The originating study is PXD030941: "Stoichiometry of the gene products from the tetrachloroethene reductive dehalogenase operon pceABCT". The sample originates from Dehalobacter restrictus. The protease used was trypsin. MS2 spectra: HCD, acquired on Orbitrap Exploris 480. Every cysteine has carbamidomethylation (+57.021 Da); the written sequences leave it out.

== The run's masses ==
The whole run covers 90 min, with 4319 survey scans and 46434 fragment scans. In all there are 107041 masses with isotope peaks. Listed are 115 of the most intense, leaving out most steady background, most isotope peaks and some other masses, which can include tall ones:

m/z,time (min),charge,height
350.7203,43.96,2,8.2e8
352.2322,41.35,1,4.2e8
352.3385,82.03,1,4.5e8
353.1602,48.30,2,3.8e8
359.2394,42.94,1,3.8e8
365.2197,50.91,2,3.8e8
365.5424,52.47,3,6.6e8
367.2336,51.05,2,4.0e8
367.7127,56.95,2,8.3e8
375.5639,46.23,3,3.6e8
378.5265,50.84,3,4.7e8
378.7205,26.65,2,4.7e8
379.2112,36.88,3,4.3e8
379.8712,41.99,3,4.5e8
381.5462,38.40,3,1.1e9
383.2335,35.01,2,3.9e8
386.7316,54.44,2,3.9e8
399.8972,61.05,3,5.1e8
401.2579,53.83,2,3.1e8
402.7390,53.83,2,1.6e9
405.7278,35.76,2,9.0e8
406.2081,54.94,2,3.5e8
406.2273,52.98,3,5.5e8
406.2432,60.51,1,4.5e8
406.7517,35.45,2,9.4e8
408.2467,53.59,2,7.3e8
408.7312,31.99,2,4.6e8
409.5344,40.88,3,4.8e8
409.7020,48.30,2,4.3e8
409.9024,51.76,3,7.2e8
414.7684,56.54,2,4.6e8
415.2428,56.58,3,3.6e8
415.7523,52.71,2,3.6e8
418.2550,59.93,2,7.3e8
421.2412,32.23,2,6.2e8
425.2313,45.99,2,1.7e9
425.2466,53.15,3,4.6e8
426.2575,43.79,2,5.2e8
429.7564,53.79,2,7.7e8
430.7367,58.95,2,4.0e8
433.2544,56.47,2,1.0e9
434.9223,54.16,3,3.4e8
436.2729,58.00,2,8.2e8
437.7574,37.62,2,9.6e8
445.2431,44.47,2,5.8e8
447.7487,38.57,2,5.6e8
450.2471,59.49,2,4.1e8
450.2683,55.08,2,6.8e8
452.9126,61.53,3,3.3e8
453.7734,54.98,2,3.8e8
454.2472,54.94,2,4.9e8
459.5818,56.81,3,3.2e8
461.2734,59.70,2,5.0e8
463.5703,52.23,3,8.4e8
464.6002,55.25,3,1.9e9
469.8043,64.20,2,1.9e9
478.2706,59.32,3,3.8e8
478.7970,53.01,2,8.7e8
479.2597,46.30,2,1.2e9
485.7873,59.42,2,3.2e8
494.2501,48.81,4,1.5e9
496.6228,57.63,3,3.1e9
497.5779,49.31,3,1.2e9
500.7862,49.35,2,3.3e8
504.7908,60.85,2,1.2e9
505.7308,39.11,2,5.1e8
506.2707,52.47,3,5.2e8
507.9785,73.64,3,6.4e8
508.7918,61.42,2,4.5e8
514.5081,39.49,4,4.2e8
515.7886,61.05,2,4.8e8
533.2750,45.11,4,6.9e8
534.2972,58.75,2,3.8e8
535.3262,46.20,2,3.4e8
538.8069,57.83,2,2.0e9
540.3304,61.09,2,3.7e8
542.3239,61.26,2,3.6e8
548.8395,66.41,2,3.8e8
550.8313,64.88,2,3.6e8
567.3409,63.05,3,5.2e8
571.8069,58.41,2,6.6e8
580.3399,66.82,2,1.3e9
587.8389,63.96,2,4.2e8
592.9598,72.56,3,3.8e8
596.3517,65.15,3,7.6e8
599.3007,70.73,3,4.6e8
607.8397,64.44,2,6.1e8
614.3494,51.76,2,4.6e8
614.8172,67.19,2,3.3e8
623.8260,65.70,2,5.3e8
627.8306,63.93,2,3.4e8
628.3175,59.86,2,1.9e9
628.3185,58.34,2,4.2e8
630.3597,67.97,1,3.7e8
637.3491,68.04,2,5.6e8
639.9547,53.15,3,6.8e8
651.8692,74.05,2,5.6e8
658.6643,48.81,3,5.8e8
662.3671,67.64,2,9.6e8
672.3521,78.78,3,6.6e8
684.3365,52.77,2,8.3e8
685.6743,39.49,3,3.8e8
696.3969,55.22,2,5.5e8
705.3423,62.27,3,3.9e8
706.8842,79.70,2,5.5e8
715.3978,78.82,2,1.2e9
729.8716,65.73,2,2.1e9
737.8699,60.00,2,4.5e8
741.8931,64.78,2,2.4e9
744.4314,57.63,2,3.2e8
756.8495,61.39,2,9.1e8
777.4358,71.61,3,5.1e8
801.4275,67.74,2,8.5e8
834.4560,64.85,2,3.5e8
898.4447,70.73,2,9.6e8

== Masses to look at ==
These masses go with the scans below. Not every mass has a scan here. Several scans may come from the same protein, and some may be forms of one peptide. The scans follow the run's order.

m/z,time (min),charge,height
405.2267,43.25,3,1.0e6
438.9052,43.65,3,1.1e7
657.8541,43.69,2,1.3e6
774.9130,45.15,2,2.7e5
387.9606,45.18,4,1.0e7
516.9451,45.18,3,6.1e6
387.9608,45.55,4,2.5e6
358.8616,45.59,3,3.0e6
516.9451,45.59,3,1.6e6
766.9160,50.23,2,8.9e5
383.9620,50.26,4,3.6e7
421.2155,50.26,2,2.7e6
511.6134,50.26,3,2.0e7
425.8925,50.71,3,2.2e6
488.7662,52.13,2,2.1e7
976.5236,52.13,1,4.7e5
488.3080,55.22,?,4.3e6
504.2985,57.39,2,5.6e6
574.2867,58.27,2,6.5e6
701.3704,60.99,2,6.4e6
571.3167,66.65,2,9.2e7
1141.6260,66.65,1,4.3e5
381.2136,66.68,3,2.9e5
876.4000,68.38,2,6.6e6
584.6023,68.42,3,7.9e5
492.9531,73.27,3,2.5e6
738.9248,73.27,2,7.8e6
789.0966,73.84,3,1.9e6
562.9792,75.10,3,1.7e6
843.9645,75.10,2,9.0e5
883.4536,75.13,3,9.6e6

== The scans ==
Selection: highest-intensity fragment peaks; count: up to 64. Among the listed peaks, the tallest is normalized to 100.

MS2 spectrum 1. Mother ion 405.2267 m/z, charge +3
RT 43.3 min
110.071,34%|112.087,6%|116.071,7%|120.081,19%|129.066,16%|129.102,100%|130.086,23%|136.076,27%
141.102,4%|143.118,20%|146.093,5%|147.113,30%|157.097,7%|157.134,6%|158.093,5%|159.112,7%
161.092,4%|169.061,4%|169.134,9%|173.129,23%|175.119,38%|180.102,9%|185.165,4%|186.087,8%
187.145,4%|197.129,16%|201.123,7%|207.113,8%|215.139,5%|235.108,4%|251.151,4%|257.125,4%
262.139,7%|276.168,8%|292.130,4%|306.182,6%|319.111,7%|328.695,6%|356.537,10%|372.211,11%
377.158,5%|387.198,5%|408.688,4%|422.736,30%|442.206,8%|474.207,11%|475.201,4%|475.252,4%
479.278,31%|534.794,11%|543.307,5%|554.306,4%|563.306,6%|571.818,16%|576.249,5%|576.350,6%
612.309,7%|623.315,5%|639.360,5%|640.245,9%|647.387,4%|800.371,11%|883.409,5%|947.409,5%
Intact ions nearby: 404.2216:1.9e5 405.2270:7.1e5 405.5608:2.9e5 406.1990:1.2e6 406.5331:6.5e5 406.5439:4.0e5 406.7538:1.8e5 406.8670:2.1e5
Leading candidate: AGQLTSPLRDR - 99%
Assignments: 112.09 is Imm-R-NH3; 129.07 is b2; 158.09 is y1-NH3; 175.12 is y1; 257.13 is b3; 328.70 is y5++; 372.21 is y6++; 422.74 is y7++; 479.28 is y8++; 534.79 is y9-NH3++; 543.31 is y9++; 563.31 is y10-NH3++; 571.82 is y10++; 639.36 is y5-NH3
Looks chimeric with: GVIM[Oxidation]GMHNVDK (3+, m/z 406.20): 147.11 is y1; 157.10 is b2; 262.14 is y2; 475.25 is y4; 612.31 is y5; 800.37 is y7; 947.41 is y8

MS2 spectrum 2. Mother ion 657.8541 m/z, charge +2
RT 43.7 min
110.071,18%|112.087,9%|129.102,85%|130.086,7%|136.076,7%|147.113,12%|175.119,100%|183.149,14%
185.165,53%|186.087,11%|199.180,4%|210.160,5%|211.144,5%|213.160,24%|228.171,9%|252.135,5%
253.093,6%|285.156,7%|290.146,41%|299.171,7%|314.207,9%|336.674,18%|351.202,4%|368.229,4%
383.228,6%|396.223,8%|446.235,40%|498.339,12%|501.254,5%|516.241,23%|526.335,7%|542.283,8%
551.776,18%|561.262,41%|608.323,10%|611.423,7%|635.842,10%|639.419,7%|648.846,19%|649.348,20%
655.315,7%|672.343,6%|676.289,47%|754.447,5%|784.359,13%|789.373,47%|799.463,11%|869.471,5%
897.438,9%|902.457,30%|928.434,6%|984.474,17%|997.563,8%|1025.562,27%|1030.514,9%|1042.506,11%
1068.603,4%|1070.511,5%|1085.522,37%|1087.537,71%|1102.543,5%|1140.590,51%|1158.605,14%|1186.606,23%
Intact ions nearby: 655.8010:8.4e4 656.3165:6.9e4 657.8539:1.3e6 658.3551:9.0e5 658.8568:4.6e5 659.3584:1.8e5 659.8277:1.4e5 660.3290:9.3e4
Leading candidate: VITSLERPEDR - 95%
Assignments: 112.09 is Imm-R-NH3; 175.12 is y1; 185.17 is a2; 213.16 is b2; 290.15 is y2; 314.21 is b3; 336.67 is y5++; 383.23 is b4-H2O; 501.25 is y8++; 516.24 is y4; 551.78 is y9++; 608.32 is y10++; 648.85 is p-H2O++; 649.35 is p-H2O++ iso1; 655.32 is y5-NH3; 672.34 is y5; 784.36 is y6-NH3; 799.46 is b7; 897.44 is y7-NH3; 984.47 is y8-NH3; 997.56 is a9; 1025.56 is b9; 1085.52 is y9-NH3; 1102.54 is y9; 1140.59 is b10
Looks chimeric with: KVGQILNDAAER (2+, m/z 657.36): 228.17 is b2; 446.24 is y4; 526.34 is b5; 561.26 is y5; 639.42 is b6

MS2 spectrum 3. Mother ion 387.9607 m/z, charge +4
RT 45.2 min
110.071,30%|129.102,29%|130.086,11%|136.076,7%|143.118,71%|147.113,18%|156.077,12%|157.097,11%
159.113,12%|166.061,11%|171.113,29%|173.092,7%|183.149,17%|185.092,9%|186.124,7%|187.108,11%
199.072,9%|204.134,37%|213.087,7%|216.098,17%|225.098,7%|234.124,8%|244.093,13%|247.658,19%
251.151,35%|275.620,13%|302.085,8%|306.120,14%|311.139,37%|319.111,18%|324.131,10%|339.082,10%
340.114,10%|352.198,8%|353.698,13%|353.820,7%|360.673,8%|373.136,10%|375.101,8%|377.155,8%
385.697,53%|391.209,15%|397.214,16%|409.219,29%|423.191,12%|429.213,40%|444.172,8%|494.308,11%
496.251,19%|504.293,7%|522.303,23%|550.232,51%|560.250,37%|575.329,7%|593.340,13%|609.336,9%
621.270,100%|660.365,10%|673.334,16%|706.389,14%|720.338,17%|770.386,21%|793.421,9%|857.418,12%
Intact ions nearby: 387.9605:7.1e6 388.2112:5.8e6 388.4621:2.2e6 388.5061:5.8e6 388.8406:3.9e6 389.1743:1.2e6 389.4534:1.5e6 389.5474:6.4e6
Leading candidate: IHTGIAVSPIHM[Oxidation]EK - 99%
Assignments: 110.07 is Imm-H; 129.10 is y1-H2O; 130.09 is y1-NH3; 147.11 is y1; 251.15 is b2; 352.20 is b3; 353.70 is y6-CH4SO++; 385.70 is y6++; 391.21 is b4-H2O; 397.21 is y7-CH4SO++; 409.22 is b4; 423.19 is y3; 429.21 is y7++; 494.31 is a5; 496.25 is y4-CH4SO; 504.29 is b5-H2O; 522.30 is b5; 560.25 is y4; 575.33 is b6-H2O; 593.34 is b6; 609.34 is y5-CH4SO; 673.33 is y5; 706.39 is y6-CH4SO; 770.39 is y6; 793.42 is y7-CH4SO; 857.42 is y7

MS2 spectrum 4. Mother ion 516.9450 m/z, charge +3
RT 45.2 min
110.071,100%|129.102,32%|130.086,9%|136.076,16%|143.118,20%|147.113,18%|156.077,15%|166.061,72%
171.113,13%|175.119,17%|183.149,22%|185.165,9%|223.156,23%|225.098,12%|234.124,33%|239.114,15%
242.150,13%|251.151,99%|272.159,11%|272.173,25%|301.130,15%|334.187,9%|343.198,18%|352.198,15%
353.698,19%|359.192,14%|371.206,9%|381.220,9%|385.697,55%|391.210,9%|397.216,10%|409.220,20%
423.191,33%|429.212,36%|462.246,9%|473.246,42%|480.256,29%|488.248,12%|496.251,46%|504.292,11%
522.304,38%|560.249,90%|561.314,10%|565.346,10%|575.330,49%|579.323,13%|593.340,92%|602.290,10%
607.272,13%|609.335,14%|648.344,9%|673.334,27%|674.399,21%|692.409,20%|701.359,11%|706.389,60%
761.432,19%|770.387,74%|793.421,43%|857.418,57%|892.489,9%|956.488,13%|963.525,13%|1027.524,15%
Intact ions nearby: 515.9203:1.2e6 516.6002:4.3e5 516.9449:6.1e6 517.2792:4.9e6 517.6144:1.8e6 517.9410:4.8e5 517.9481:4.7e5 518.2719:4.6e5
The same neutral mass as scan 3, at another charge and at about the same time. The peaks in common include scan 3's y1, y3, y4, y5, y6, y6++, y7 and y7++.
Leading candidate: IHTGIAVSPIHM[Oxidation]EK - 99%
Assignments: 110.07 is Imm-H; 129.10 is y1-H2O; 130.09 is y1-NH3; 143.12 is int GI-CO; 147.11 is y1; 171.11 is int GI; 223.16 is a2; 239.11 is int HT; 242.15 is int GIA; 251.15 is b2; 272.16 is int TGI; 334.19 is b3-H2O; 343.20 is int TGIA; 352.20 is b3; 353.70 is y6-CH4SO++; 359.19 is y3-CH4SO; 381.22 is b8-H2O++; 385.70 is y6++; 391.21 is b4-H2O; 397.22 is y7-CH4SO++; 409.22 is b4; 423.19 is y3; 429.21 is y7++; 496.25 is y4-CH4SO; 504.29 is b5-H2O; 522.30 is b5; 560.25 is y4; 565.35 is a6; 575.33 is b6-H2O; 593.34 is b6; 609.34 is y5-CH4SO; 673.33 is y5; 674.40 is b7-H2O; 692.41 is b7; 706.39 is y6-CH4SO; 761.43 is b8-H2O; 770.39 is y6; 793.42 is y7-CH4SO; 857.42 is y7; 892.49 is y8-CH4SO; 956.49 is y8; 963.53 is y9-CH4SO; 1027.52 is y9

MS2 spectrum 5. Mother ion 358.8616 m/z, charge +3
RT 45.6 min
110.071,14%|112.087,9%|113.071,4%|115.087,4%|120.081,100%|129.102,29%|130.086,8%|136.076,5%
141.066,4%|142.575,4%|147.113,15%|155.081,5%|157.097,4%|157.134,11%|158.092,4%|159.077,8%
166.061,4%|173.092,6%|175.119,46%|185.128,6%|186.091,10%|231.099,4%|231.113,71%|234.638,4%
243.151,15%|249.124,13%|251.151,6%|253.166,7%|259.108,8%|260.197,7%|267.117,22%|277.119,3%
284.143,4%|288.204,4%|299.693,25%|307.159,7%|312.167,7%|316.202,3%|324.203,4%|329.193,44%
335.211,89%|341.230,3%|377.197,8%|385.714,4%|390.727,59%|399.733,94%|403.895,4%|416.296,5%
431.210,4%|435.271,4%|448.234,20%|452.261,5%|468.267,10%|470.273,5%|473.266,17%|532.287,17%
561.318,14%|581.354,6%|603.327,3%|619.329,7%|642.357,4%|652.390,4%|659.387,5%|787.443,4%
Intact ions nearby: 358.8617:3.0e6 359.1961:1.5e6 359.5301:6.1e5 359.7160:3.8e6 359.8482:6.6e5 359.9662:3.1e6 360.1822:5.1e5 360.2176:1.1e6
Leading candidate: EFEALRPGR - 99%
Assignments: 112.09 is Imm-R-NH3; 120.08 is Imm-F; 155.08 is int PG; 157.13 is int AL-CO; 158.09 is y1-NH3; 175.12 is y1; 185.13 is int AL; 234.64 is y4-NH3++; 243.15 is y4++; 249.12 is a2; 259.11 is b2-H2O; 277.12 is b2; 299.69 is y5++; 312.17 is y3-NH3; 329.19 is y3; 335.21 is y6++; 341.23 is int ALR; 390.73 is y7-H2O++; 399.73 is y7++; 468.27 is y4-NH3; 470.27 is int EALR; 473.27 is y8++; 581.35 is y5-NH3; 652.39 is y6-NH3

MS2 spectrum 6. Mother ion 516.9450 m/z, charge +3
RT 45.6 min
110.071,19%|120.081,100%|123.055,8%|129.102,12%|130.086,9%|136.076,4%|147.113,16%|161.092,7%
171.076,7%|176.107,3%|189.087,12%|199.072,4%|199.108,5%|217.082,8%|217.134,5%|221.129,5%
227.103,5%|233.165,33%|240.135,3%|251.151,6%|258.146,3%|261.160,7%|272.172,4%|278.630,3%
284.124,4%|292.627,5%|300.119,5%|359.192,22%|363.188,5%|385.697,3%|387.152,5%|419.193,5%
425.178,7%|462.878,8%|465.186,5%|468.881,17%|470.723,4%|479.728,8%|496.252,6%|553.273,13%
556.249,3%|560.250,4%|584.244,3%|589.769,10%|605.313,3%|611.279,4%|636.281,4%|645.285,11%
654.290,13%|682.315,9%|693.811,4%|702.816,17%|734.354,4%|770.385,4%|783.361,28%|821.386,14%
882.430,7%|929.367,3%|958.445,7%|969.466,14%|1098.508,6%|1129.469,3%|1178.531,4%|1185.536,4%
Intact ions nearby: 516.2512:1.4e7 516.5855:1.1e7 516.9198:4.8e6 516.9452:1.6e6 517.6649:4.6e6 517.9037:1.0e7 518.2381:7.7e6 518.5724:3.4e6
The same precursor as scan 4 and at about the same time. Recurring here: that scan's b2, y1, y4, y6 and y6++.
Leading candidate: IHTGIAVSPIHM[Oxidation]EK - 90%
Assignments: 110.07 is Imm-H; 129.10 is y1-H2O; 130.09 is y1-NH3; 147.11 is y1; 251.15 is b2; 258.15 is y2-H2O; 385.70 is y6++; 560.25 is y4; 770.39 is y6
Looks chimeric with: LFTSESVTEGHPDK (3+, m/z 516.25): 261.16 is b2; 359.19 is y3; 496.25 is y4; 553.27 is y5; 682.32 is y6; 783.36 is y7; 882.43 is y8; 969.47 is y9; 1098.51 is y10; 1185.54 is y11

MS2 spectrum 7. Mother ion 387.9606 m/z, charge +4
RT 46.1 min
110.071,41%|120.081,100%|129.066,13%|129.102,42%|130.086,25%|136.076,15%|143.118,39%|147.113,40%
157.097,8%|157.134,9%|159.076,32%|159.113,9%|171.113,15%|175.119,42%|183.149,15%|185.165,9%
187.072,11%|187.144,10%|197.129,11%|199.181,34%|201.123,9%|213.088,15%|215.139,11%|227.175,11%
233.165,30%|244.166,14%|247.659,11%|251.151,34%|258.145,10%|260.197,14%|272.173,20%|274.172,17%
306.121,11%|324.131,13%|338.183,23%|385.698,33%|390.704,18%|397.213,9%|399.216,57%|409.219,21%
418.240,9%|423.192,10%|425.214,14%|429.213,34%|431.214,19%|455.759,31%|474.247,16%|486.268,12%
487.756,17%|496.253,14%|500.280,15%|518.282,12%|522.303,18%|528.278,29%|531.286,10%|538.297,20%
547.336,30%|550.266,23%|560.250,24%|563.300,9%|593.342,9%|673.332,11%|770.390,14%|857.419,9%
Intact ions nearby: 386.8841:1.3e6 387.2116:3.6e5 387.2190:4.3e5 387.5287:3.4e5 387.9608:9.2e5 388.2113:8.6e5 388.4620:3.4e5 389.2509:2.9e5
Same neutral mass as scan 4, at another charge. Recurring here: scan 4's y1, y3, y4, y5, y6, y6++, y7 and y7++.
Leading candidate: IHTGIAVSPIHM[Oxidation]EK - 99%
Assignments: 110.07 is Imm-H; 129.10 is y1-H2O; 130.09 is y1-NH3; 147.11 is y1; 251.15 is b2; 258.15 is y2-H2O; 385.70 is y6++; 397.21 is y7-CH4SO++; 409.22 is b4; 423.19 is y3; 429.21 is y7++; 496.25 is y4-CH4SO; 522.30 is b5; 560.25 is y4; 593.34 is b6; 673.33 is y5; 770.39 is y6; 857.42 is y7

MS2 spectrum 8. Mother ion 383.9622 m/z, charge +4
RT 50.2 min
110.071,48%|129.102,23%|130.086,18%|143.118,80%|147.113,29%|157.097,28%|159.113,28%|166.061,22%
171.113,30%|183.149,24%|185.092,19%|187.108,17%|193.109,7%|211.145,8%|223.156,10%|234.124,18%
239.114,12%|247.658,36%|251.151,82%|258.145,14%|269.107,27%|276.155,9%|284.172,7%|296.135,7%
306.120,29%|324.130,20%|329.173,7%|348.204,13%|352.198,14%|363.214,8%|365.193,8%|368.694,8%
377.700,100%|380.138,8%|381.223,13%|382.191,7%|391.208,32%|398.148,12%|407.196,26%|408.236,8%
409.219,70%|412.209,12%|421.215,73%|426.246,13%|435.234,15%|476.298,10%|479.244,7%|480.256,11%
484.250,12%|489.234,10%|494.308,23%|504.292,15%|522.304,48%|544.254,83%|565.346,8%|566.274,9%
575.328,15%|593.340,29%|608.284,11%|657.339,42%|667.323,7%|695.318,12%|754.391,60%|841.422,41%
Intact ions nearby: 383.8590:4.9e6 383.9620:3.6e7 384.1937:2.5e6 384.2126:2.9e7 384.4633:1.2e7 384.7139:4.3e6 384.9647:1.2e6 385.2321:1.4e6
Relative to scan 4, this peptide measures about 15.99 Da lighter. The peaks in common include that scan's b2, b3, b4, b5, b6 and y1. Moved by the same mass, divided by the ion's charge: that scan's y3 to 407.20, y4 to 544.25, y5 to 657.34, y6 to 754.39, y6++ to 377.70.
Leading candidate: IHTGIAVSPIHMEK - 99%
Assignments: 110.07 is Imm-H; 129.10 is y1-H2O; 130.09 is y1-NH3; 143.12 is int GI-CO; 147.11 is y1; 157.10 is int SP-CO; 159.11 is int VS-CO; 171.11 is int GI; 183.15 is int PI-CO; 185.09 is int SP; 187.11 is int VS; 211.15 is int PI; 223.16 is a2; 239.11 is int HT; 251.15 is b2; 258.15 is y2-H2O; 269.11 is int HM; 276.16 is y2; 296.14 is int HTG; 329.17 is y5++; 348.20 is int PIH; 352.20 is b3; 368.69 is y6-H2O++; 377.70 is y6++; 380.14 is int HME-H2O; 381.22 is a4; 382.19 is int IHM; 391.21 is b4-H2O; 398.15 is int HME; 407.20 is y3; 409.22 is b4; 412.21 is y7-H2O++; 421.22 is y7++; 435.23 is int SPIH; 479.24 is int PIHM; 494.31 is a5; 504.29 is b5-H2O; 522.30 is b5; 544.25 is y4; 565.35 is a6; 575.33 is b6-H2O; 593.34 is b6; 608.28 is int PIHME; 657.34 is y5; 754.39 is y6; 841.42 is y7

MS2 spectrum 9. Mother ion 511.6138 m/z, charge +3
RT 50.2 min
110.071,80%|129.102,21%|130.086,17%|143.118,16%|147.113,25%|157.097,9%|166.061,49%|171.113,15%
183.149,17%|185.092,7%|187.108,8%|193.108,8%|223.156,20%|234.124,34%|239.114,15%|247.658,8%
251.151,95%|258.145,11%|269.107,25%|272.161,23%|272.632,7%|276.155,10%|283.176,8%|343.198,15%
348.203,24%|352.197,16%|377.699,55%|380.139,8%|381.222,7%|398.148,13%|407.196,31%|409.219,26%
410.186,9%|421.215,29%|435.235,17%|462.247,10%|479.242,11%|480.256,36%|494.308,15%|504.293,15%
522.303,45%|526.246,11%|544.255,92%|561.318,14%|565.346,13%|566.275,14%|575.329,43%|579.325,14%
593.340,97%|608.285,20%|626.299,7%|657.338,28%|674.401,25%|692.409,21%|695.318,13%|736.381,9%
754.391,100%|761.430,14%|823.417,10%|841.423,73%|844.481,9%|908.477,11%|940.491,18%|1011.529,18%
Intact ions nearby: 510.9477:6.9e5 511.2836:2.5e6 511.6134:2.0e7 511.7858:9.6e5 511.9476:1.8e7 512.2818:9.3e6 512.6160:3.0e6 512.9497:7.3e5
The same neutral mass as scan 8, at another charge and at about the same time. Recurring here: that scan's y2, y3, y4, y5, y6, y6++, y7 and y7++.
Leading candidate: IHTGIAVSPIHMEK - 99%
Assignments: 110.07 is Imm-H; 129.10 is y1-H2O; 130.09 is y1-NH3; 143.12 is int GI-CO; 147.11 is y1; 157.10 is int SP-CO; 171.11 is int GI; 185.09 is int SP; 187.11 is int VS; 223.16 is a2; 239.11 is int HT; 251.15 is b2; 258.15 is y2-H2O; 269.11 is int HM; 272.16 is int TGI; 272.63 is y4++; 276.16 is y2; 343.20 is int TGIA; 348.20 is int PIH; 352.20 is b3; 377.70 is y6++; 380.14 is int HME-H2O; 381.22 is b8-H2O++; 398.15 is int HME; 407.20 is y3; 409.22 is b4; 421.22 is y7++; 435.24 is int SPIH; 479.24 is int PIHM; 494.31 is a5; 504.29 is b5-H2O; 522.30 is b5; 526.25 is y4-H2O; 544.26 is y4; 565.35 is a6; 575.33 is b6-H2O; 593.34 is b6; 608.29 is int PIHME; 657.34 is y5; 674.40 is b7-H2O; 692.41 is b7; 736.38 is y6-H2O; 754.39 is y6; 761.43 is b8-H2O; 823.42 is y7-H2O; 841.42 is y7; 940.49 is y8; 1011.53 is y9

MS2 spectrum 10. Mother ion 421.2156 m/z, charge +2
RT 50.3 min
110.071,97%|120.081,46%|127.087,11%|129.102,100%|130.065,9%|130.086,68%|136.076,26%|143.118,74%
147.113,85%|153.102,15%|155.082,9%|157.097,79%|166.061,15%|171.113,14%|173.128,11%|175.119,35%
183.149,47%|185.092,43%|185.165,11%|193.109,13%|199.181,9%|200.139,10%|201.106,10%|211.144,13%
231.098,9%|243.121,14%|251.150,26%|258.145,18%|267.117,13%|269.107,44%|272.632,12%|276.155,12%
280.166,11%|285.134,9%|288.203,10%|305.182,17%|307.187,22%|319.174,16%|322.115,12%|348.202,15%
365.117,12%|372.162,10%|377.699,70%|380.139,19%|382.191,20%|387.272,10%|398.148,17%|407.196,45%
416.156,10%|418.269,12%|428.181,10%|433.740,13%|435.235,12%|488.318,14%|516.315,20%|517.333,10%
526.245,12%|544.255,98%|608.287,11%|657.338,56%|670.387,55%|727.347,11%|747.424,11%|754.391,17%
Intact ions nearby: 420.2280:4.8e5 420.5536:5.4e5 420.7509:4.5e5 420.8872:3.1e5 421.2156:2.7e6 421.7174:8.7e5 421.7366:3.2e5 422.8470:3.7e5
Compared with scan 9, the neutral mass is about 691.40 Da lighter. The two peak together, so the shorter may have broken off the longer in the ion source. The peaks in common include scan 9's y1, y2, y3, y4, y4++, y5, y6 and y6++.
Leading candidate: SPIHMEK - 99%
Assignments: 110.07 is Imm-H; 129.10 is y1-H2O; 130.09 is y1-NH3; 147.11 is y1; 157.10 is a2; 183.15 is int PI-CO; 185.09 is b2; 211.14 is int PI; 251.15 is int IH; 258.15 is y2-H2O; 269.11 is int HM; 272.63 is y4++; 276.16 is y2; 280.17 is b3-H2O; 348.20 is int PIH; 377.70 is y6++; 380.14 is int HME-H2O; 382.19 is int IHM; 398.15 is int HME; 407.20 is y3; 435.24 is b4; 526.25 is y4-H2O; 544.26 is y4; 608.29 is int PIHME; 657.34 is y5; 754.39 is y6

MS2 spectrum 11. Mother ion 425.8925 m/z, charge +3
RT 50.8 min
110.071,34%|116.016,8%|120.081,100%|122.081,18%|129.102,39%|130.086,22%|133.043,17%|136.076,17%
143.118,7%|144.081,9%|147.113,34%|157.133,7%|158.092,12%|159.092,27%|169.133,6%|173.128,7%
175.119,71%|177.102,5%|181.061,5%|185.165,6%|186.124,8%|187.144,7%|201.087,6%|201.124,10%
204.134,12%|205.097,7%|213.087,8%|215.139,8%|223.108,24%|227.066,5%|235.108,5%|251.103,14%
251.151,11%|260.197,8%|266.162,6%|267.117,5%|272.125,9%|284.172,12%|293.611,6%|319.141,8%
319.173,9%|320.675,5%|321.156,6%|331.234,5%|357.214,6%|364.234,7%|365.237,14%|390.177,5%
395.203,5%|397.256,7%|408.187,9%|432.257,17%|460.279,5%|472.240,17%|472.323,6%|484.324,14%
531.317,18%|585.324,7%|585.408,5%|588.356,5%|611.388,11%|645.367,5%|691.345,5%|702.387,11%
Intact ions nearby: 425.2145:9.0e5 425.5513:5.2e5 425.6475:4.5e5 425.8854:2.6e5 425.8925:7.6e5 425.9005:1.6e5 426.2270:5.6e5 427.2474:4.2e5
Leading candidate: KDIDLCAEALK - 99%
Assignments: 129.10 is y1-H2O; 130.09 is y1-NH3; 133.04 is Imm-C(cam); 147.11 is y1; 260.20 is y2; 266.16 is y5++; 331.23 is y3; 357.21 is b3; 460.28 is y4; 472.24 is b4; 531.32 is y5; 585.32 is b5; 691.35 is y6

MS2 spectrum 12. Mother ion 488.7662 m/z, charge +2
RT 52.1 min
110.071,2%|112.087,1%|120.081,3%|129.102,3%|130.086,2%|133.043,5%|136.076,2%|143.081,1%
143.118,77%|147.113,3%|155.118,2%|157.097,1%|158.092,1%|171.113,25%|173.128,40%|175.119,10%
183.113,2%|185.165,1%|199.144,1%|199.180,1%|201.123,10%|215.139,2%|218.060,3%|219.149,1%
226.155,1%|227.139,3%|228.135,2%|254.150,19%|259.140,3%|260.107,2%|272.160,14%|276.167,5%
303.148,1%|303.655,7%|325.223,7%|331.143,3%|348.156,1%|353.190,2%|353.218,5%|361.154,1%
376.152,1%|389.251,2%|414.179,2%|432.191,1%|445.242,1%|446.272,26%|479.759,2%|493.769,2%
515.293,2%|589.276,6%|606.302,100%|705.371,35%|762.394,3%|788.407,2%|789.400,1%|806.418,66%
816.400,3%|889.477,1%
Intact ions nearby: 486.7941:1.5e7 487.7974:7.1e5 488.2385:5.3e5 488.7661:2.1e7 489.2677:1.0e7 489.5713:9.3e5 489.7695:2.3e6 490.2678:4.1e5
Leading candidate: GITVCGLTR - 99%
Assignments: 112.09 is Imm-R-NH3; 133.04 is Imm-C(cam); 143.12 is a2; 158.09 is y1-NH3; 171.11 is b2; 173.13 is int TV-CO; 175.12 is y1; 183.11 is int TV-H2O; 201.12 is int TV; 215.14 is int IT; 218.06 is int CG; 254.15 is b3-H2O; 259.14 is y2-NH3; 260.11 is int VC; 272.16 is b3; 276.17 is y2; 303.66 is y5++; 331.14 is int CGL; 353.19 is y6++; 353.22 is b4-H2O; 361.15 is int TVC; 389.25 is y3; 432.19 is int CGLT; 446.27 is y4; 479.76 is p-H2O++; 589.28 is y5-NH3; 606.30 is y5; 705.37 is y6; 788.41 is y7-H2O; 789.40 is y7-NH3; 806.42 is y7

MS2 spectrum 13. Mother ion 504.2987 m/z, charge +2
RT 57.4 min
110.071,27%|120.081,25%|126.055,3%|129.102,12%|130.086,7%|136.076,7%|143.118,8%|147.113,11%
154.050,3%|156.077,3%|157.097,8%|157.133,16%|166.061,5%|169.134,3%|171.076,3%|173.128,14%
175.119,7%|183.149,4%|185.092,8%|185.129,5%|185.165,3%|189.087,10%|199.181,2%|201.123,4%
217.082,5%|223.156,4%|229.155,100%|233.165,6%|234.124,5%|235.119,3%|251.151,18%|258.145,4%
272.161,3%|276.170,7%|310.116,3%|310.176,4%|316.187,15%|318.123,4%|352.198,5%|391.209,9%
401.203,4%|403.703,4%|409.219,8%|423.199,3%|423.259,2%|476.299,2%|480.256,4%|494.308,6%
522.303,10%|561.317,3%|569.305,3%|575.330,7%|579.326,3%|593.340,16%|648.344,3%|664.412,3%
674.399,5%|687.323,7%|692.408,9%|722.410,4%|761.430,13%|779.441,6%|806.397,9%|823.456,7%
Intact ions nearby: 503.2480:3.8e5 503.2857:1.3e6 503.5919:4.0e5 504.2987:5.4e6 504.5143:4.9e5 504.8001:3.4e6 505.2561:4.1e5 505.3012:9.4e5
Compared with scan 9, the neutral mass is about 525.24 Da lighter. Shared peaks include scan 9's b2, b3, b4, b5, b6 and b7. Shifted by that mass: scan 9's y6 to 229.16 (y2 here), y7 to 316.19 (y3 here).
Leading candidate: IHTGIAVSPI - 99%
Assignments: 110.07 is Imm-H; 157.10 is int SP-CO; 157.13 is int IA-CO; 185.09 is int SP; 185.13 is int IA; 223.16 is a2; 229.16 is y2; 251.15 is b2; 258.15 is int AVS; 272.16 is int TGI; 316.19 is y3; 352.20 is b3; 391.21 is b4-H2O; 409.22 is b4; 494.31 is a5; 522.30 is b5; 575.33 is b6-H2O; 593.34 is b6; 664.41 is a7; 674.40 is b7-H2O; 692.41 is b7; 761.43 is b8-H2O; 779.44 is b8

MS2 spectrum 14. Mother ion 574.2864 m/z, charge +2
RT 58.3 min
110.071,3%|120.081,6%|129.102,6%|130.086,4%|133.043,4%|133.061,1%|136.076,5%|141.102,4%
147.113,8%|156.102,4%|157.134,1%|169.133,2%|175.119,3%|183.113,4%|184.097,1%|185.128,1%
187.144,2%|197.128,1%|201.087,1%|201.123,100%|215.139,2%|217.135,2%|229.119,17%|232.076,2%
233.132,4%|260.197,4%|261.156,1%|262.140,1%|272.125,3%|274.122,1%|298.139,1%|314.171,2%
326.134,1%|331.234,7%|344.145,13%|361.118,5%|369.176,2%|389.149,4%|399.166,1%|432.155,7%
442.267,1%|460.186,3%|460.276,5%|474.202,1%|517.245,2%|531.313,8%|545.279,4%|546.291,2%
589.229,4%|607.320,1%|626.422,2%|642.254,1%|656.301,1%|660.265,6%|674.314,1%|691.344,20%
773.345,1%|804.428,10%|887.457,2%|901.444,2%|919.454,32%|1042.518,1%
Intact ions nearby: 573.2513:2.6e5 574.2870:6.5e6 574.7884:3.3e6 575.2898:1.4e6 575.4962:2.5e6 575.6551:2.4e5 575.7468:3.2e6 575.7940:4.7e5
Against scan 11, the neutral mass is about 128.10 Da lighter. The peaks in common include that scan's y1, y2, y3, y4, y5 and y6. Shifted by that mass: scan 11's b3 to 229.12 (b2 here), b4 to 344.15 (b3 here).
Leading candidate: DIDLCAEALK - 99%
Assignments: 129.10 is y1-H2O; 130.09 is y1-NH3; 133.04 is Imm-C(cam); 147.11 is y1; 157.13 is int AL-CO; 185.13 is int AL; 201.09 is int AE; 201.12 is a2; 229.12 is b2; 232.08 is int CA; 260.20 is y2; 272.13 is int AEA; 274.12 is int LC; 314.17 is int EAL; 326.13 is b3-H2O; 331.23 is y3; 344.15 is b3; 361.12 is int CAE; 389.15 is int DLC; 432.16 is int CAEA; 442.27 is y4-H2O; 460.19 is int DLCA; 460.28 is y4; 474.20 is int LCAE; 531.31 is y5; 674.31 is y6-NH3; 691.34 is y6; 804.43 is y7; 901.44 is y8-H2O; 919.45 is y8

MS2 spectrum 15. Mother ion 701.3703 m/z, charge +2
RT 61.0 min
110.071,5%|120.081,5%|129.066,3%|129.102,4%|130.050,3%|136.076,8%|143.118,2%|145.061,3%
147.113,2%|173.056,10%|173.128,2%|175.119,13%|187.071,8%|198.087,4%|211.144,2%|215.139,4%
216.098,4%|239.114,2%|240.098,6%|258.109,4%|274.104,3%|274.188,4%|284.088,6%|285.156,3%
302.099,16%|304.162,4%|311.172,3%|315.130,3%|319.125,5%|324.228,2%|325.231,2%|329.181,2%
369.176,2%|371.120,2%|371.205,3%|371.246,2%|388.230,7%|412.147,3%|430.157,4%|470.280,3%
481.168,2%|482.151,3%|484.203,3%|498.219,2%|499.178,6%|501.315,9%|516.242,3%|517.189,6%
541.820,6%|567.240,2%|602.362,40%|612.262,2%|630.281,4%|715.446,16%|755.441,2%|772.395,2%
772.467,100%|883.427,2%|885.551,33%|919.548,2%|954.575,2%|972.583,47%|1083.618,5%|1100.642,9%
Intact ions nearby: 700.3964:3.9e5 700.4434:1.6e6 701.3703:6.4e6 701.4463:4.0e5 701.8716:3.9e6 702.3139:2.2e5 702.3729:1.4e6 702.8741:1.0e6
Leading candidate: DGEQSLGITLNVR - 99%
Assignments: 145.06 is a2; 173.06 is b2; 175.12 is y1; 187.07 is int GE; 198.09 is int QS-H2O; 215.14 is int IT; 216.10 is int QS; 240.10 is int EQ-H2O; 258.11 is int EQ; 274.10 is a3; 274.19 is y2; 284.09 is b3-H2O; 302.10 is b3; 311.17 is int QSL-H2O; 315.13 is int GEQ; 329.18 is int QSL; 371.21 is y3-NH3; 388.23 is y3; 412.15 is b4-H2O; 430.16 is b4; 499.18 is b5-H2O; 501.32 is y4; 517.19 is b5; 541.82 is y10-H2O++; 602.36 is y5; 612.26 is b6-H2O; 715.45 is y6; 755.44 is y7-NH3; 772.47 is y7; 885.55 is y8; 954.58 is y9-H2O; 972.58 is y9; 1083.62 is y10-NH3; 1100.64 is y10

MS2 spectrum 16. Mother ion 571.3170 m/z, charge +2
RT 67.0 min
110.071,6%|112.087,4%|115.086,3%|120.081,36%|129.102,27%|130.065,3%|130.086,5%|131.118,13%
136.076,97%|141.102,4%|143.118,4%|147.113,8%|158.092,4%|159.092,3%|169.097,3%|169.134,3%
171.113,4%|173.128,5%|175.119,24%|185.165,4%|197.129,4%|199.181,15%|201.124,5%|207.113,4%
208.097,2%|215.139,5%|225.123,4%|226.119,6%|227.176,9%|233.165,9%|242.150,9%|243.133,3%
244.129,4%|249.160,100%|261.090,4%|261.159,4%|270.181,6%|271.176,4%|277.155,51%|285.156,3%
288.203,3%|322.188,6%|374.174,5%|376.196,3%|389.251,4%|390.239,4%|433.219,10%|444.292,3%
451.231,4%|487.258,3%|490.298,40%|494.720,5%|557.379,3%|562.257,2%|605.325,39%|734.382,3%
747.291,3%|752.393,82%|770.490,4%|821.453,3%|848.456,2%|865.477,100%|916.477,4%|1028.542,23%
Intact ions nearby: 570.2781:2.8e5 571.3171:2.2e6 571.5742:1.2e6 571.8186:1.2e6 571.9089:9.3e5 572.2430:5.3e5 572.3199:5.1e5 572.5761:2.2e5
Leading candidate: LYLFDTTLR - 99%
Assignments: 112.09 is Imm-R-NH3; 120.08 is Imm-F; 136.08 is Imm-Y; 158.09 is y1-NH3; 175.12 is y1; 197.13 is int TL-H2O; 215.14 is int TL; 233.17 is int LF-CO; 249.16 is a2; 261.16 is int LF; 271.18 is y2-NH3; 277.16 is b2; 288.20 is y2; 389.25 is y3; 390.24 is b3; 490.30 is y4; 605.33 is y5; 734.38 is y6-H2O; 752.39 is y6; 848.46 is y7-NH3; 865.48 is y7; 1028.54 is y8

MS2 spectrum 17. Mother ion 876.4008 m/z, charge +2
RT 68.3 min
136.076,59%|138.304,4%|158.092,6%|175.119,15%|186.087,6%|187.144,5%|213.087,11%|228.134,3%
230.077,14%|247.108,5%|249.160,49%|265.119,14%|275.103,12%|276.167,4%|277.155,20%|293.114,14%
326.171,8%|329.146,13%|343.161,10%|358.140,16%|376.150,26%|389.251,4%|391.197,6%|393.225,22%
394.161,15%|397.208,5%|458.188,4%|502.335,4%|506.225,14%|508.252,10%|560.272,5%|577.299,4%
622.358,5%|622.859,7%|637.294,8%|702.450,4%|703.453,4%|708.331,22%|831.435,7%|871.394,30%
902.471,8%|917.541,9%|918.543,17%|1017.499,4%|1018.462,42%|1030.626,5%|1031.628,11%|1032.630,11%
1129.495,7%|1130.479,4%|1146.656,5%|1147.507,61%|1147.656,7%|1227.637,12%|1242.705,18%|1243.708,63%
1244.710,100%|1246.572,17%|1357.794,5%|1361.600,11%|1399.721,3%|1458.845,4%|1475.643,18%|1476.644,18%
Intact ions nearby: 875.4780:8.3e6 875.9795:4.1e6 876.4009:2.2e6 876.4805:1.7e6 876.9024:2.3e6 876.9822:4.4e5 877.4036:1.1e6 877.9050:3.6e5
Leading candidate: YLNDVEFYAEDAFR - 99%
Assignments: 136.08 is Imm-Y; 158.09 is y1-NH3; 175.12 is y1; 228.13 is int LN; 230.08 is int ND; 249.16 is a2; 277.16 is b2; 329.15 is int NDV; 343.16 is int LND; 391.20 is b3; 393.23 is y3; 458.19 is int NDVE; 506.23 is b4; 508.25 is y4; 637.29 is y5; 708.33 is y6; 871.39 is y7; 1018.46 is y8; 1129.50 is y9-H2O; 1130.48 is y9-NH3; 1147.51 is y9; 1246.57 is y10; 1361.60 is y11; 1475.64 is y12; 1476.64 is y12 iso1
Looks chimeric with: EYTLPDISQTVIITR (2+, m/z 874.98): 276.17 is y2; 293.11 is b2; 389.25 is y3; 394.16 is b3; 502.34 is y4; 702.45 is y6; 917.54 is y8; 1030.63 is y9; 1242.71 is y11

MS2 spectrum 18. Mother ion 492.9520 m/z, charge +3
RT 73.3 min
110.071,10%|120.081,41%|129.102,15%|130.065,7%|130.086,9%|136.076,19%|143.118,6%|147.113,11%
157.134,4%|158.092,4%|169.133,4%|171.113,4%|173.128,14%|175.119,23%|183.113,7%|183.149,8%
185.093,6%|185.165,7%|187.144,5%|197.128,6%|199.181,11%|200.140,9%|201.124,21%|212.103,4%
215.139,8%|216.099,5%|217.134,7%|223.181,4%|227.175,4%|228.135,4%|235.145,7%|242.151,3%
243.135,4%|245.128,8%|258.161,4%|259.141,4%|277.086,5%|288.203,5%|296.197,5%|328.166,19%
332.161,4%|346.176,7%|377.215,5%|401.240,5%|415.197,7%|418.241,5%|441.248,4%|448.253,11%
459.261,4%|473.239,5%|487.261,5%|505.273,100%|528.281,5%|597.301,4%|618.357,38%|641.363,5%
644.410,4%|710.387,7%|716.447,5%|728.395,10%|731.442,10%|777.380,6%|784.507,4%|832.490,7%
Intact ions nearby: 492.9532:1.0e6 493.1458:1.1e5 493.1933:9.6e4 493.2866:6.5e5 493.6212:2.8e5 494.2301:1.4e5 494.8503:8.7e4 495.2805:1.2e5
Leading candidate: LSLSPFTLIGATTR - 99%
Assignments: 120.08 is Imm-F; 143.12 is int IG-CO; 158.09 is y1-NH3; 171.11 is int IG; 173.13 is a2; 175.12 is y1; 183.11 is b2-H2O; 185.09 is int SP; 187.14 is int TL-CO; 197.13 is int TL-H2O; 199.18 is int LI-CO; 201.12 is b2; 215.14 is int TL; 217.13 is int PF-CO; 227.18 is int LI; 242.15 is int IGA; 245.13 is int PF; 259.14 is y2-NH3; 296.20 is b3-H2O; 328.17 is int PFT-H2O; 332.16 is int SPF; 346.18 is int PFT; 377.22 is y3; 401.24 is b4; 448.25 is y4; 459.26 is int PFTL; 487.26 is y5-H2O; 505.27 is y5; 618.36 is y6; 728.40 is b7-H2O; 731.44 is y7; 832.49 is y8

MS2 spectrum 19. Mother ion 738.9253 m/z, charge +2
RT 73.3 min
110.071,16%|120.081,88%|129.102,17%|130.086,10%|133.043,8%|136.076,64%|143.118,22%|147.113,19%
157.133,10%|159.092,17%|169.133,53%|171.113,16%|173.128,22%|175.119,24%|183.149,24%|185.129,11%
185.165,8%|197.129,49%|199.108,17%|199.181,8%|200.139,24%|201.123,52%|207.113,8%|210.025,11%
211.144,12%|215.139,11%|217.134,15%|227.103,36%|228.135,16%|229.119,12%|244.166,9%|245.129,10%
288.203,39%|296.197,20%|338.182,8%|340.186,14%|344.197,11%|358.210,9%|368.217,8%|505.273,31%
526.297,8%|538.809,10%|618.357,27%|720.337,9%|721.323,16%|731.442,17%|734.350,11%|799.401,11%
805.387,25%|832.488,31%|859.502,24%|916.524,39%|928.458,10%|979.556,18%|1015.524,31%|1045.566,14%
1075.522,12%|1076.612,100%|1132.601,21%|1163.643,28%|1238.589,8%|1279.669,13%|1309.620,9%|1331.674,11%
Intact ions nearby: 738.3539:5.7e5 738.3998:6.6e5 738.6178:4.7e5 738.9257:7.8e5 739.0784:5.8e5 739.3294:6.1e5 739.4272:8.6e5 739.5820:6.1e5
The same neutral mass as scan 18, at another charge and at about the same time. Recurring here: that scan's b2, y1, y5, y6, y7 and y8.
Leading candidate: LSLSPFTLIGATTR - 99%
Assignments: 120.08 is Imm-F; 173.13 is a2; 175.12 is y1; 201.12 is b2; 296.20 is b3-H2O; 505.27 is y5; 538.81 is y10++; 618.36 is y6; 731.44 is y7; 832.49 is y8; 979.56 is y9; 1076.61 is y10; 1163.64 is y11

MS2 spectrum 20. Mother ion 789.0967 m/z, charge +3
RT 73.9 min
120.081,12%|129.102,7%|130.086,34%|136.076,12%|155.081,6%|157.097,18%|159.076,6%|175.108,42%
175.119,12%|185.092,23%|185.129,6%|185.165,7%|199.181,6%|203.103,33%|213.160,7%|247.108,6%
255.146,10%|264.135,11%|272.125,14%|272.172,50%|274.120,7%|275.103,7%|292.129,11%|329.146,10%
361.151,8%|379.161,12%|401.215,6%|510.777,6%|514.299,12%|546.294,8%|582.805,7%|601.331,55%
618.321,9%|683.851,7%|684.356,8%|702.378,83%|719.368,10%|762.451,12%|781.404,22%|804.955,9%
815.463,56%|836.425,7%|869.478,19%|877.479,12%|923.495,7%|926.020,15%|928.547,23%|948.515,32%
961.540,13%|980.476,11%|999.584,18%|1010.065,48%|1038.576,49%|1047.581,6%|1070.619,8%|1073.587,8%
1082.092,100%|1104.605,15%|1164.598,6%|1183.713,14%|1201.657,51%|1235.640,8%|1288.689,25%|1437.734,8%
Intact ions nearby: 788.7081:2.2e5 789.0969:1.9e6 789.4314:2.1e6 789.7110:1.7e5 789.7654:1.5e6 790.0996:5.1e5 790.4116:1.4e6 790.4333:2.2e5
Leading candidate: TTSGPAIERPGDLAALLTSLEPR - 65%; alternatively TTSGPAIERPGDLAAILTSLEPR - 30%
The sequence fits with Ile and with Leu.
Assignments (top candidate): 155.08 is int GP; 175.11 is a2; 175.12 is y1; 185.09 is b2-H2O; 185.13 is int AI; 203.10 is b2; 255.15 is y2-NH3; 272.13 is b3-H2O; 272.17 is y2; 329.15 is b4-H2O; 401.22 is y3; 514.30 is y4; 601.33 is y5; 683.85 is b14++; 684.36 is b14++ iso1; 702.38 is y6; 719.37 is b15++; 804.96 is y15++; 815.46 is y7; 869.48 is y16++; 926.02 is y17++; 928.55 is y8; 961.54 is y18++; 999.58 is y9; 1010.07 is y19++; 1038.58 is y20++; 1070.62 is y10; 1073.59 is y21-NH3++; 1082.09 is y21++; 1183.71 is y11; 1437.73 is b15

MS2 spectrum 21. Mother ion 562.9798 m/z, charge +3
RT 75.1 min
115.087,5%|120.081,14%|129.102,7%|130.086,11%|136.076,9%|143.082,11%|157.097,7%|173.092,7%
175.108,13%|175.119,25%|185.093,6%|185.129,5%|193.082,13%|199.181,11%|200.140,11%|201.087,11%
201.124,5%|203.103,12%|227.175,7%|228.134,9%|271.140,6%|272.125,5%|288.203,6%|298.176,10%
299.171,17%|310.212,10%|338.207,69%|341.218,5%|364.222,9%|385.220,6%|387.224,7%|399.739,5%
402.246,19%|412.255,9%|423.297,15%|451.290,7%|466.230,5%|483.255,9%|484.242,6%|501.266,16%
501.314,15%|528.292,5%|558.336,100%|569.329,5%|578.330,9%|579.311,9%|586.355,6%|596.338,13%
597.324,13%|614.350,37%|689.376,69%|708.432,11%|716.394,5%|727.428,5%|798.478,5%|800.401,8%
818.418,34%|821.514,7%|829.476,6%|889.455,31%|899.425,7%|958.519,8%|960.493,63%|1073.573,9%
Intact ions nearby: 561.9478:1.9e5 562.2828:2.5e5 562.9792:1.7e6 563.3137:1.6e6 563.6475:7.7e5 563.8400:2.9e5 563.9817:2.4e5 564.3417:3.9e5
Leading candidate: TTLANIIAAEMGVNIR - 99%
Assignments: 115.09 is int AA-CO; 129.10 is int GV-CO; 143.08 is int AA; 157.10 is int GV; 173.09 is int AE-CO; 175.11 is a2; 175.12 is y1; 185.09 is b2-H2O; 185.13 is int LA; 199.18 is int II-CO; 200.14 is int NI-CO; 201.09 is int AE; 203.10 is b2; 227.18 is int II; 228.13 is int NI; 271.14 is int GVN; 272.13 is int AAE; 288.20 is y2; 298.18 is b3-H2O; 299.17 is int LAN; 341.22 is int NII; 385.22 is y3-NH3; 387.22 is b4; 402.25 is y3; 412.26 is int LANI; 483.26 is b5-H2O; 484.24 is b5-NH3; 501.27 is b5; 501.31 is y4; 528.29 is y10-H2O++; 558.34 is y5; 586.36 is a6; 596.34 is b6-H2O; 597.32 is b6-NH3; 614.35 is b6; 689.38 is y6; 727.43 is b7; 798.48 is b8; 800.40 is y7-H2O; 818.42 is y7; 889.46 is y8; 960.49 is y9; 1073.57 is y10

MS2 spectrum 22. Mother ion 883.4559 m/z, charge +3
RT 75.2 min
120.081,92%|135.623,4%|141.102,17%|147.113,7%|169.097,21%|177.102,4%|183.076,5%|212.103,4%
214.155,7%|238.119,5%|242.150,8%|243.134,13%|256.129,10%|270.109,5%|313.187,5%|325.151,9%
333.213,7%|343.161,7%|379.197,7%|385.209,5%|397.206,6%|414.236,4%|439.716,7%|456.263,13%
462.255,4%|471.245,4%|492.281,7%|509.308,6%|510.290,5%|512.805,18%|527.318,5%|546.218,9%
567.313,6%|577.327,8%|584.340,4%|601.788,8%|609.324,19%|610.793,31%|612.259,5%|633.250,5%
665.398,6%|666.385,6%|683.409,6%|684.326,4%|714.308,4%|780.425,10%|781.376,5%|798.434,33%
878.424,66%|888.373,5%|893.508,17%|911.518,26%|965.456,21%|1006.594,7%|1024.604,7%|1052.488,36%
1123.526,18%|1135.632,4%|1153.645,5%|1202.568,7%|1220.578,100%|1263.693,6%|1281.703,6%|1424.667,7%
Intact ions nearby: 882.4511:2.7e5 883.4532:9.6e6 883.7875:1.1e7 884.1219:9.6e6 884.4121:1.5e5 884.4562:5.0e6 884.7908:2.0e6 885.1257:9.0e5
Leading candidate: QLATLGVDILEAGFPASSPGDFESVK - 99%
Assignments: 120.08 is Imm-F; 141.10 is int PA-CO; 147.11 is y1; 169.10 is int PA; 214.16 is a2; 238.12 is int PAS-H2O; 242.15 is b2; 243.13 is int LE; 256.13 is int PAS; 270.11 is int PGD; 313.19 is b3; 333.21 is y3; 343.16 is int PASS; 385.21 is int LGVD; 397.21 is b4-NH3; 414.24 is b4; 439.72 is y8++; 462.26 is y4; 471.25 is int DILE; 509.31 is b5-H2O; 510.29 is b5-NH3; 527.32 is b5; 546.22 is int PGDFE; 567.31 is b6-NH3; 584.34 is b6; 601.79 is y12-H2O++; 609.32 is y5; 610.79 is y12++; 633.25 is int PGDFES; 665.40 is b7-H2O; 666.39 is b7-NH3; 683.41 is b7; 684.33 is y13++; 780.43 is b8-H2O; 781.38 is y7; 798.43 is b8; 878.42 is y8; 893.51 is b9-H2O; 911.52 is b9; 965.46 is y9; 1006.59 is b10-H2O; 1024.60 is b10; 1052.49 is y10; 1123.53 is y11; 1135.63 is b11-H2O; 1153.65 is b11; 1202.57 is y12-H2O; 1220.58 is y12; 1263.69 is b13-H2O; 1281.70 is b13; 1424.67 is y14

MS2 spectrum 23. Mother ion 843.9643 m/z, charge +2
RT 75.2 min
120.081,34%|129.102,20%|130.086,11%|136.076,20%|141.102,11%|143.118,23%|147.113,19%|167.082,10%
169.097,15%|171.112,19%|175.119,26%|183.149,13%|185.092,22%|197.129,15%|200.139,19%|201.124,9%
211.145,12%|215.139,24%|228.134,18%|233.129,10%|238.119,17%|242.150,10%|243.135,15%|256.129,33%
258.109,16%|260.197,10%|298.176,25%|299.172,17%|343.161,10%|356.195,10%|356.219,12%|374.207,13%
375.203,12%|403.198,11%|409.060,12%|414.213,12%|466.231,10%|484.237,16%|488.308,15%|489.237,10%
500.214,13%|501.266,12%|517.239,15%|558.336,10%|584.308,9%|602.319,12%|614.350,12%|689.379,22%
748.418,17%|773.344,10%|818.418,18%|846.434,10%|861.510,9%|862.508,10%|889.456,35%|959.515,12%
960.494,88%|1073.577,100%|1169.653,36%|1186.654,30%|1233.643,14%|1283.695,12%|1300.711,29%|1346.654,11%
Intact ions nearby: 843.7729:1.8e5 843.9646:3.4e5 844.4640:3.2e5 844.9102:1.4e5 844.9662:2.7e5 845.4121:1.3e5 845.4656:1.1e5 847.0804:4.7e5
The same neutral mass as scan 21, in a different charge state and at about the same time. Recurring here: scan 21's b6, y1, y5, y6, y7, y8, y9 and y10.
Leading candidate: TTLANIIAAEMGVNIR - 99%
Assignments: 175.12 is y1; 185.09 is b2-H2O; 197.13 is int TL-H2O; 200.14 is int NI-CO; 215.14 is int TL; 228.13 is int NI; 298.18 is b3-H2O; 299.17 is int LAN; 484.24 is b5-NH3; 501.27 is b5; 558.34 is y5; 614.35 is b6; 689.38 is y6; 818.42 is y7; 889.46 is y8; 960.49 is y9; 1073.58 is y10; 1186.65 is y11; 1300.71 is y12

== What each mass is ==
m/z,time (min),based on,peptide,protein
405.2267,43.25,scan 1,AGQLTSPLRDR,ruvB
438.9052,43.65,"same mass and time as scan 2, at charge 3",VITSLERPEDR,ruvB
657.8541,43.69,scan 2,VITSLERPEDR,ruvB
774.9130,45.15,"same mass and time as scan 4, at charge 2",IHTGIAVSPIHM[Oxidation]EK,leuA
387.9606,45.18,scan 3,IHTGIAVSPIHM[Oxidation]EK,leuA
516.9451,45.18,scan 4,IHTGIAVSPIHM[Oxidation]EK,leuA
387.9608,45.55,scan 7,IHTGIAVSPIHM[Oxidation]EK,leuA
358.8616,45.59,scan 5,EFEALRPGR,ruvB
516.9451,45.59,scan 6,IHTGIAVSPIHM[Oxidation]EK,leuA
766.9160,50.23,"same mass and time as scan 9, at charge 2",IHTGIAVSPIHMEK,leuA
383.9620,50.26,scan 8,IHTGIAVSPIHMEK,leuA
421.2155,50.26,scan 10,SPIHMEK,leuA
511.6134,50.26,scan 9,IHTGIAVSPIHMEK,leuA
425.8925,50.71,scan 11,KDIDLCAEALK,leuA
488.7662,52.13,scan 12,GITVCGLTR,leuA
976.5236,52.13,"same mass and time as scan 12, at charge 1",GITVCGLTR,leuA
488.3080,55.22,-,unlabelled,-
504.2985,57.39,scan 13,IHTGIAVSPI,leuA
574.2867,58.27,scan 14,DIDLCAEALK,leuA
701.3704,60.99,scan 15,DGEQSLGITLNVR,leuA
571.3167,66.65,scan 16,LYLFDTTLR,leuA
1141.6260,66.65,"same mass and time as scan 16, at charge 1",LYLFDTTLR,leuA
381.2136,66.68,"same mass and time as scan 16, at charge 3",LYLFDTTLR,leuA
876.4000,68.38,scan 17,YLNDVEFYAEDAFR,leuA
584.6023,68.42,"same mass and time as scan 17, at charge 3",YLNDVEFYAEDAFR,leuA
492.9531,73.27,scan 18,LSLSPFTLIGATTR,ruvB
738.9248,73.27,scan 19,LSLSPFTLIGATTR,ruvB
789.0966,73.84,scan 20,TTSGPAIERPGDLAALLTSLEPR (I or L uncertain),ruvB
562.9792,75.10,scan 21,TTLANIIAAEMGVNIR,ruvB
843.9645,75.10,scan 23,TTLANIIAAEMGVNIR,ruvB
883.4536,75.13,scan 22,QLATLGVDILEAGFPASSPGDFESVK,leuA

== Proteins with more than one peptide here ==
- Scans 1, 2, 5, 18, 19, 20, 21 and 23: 6 peptides of Holliday junction branch migration complex subunit RuvB (ruvB, A0A857DJW5). These scans cover residues 4-23, 65-103 and 146-170 of its 343 residues.
- Scans 3, 4, 6, 7, 8, 9, 10, 11, 12, 13, 14, 15, 16, 17 and 22: 10 peptides of 2-isopropylmalate synthase (leuA, A0A857DJ76). These scans cover residues 4-25, 33-58, 66-74, 78-88, 95-108 and 131-144 of its 497 residues.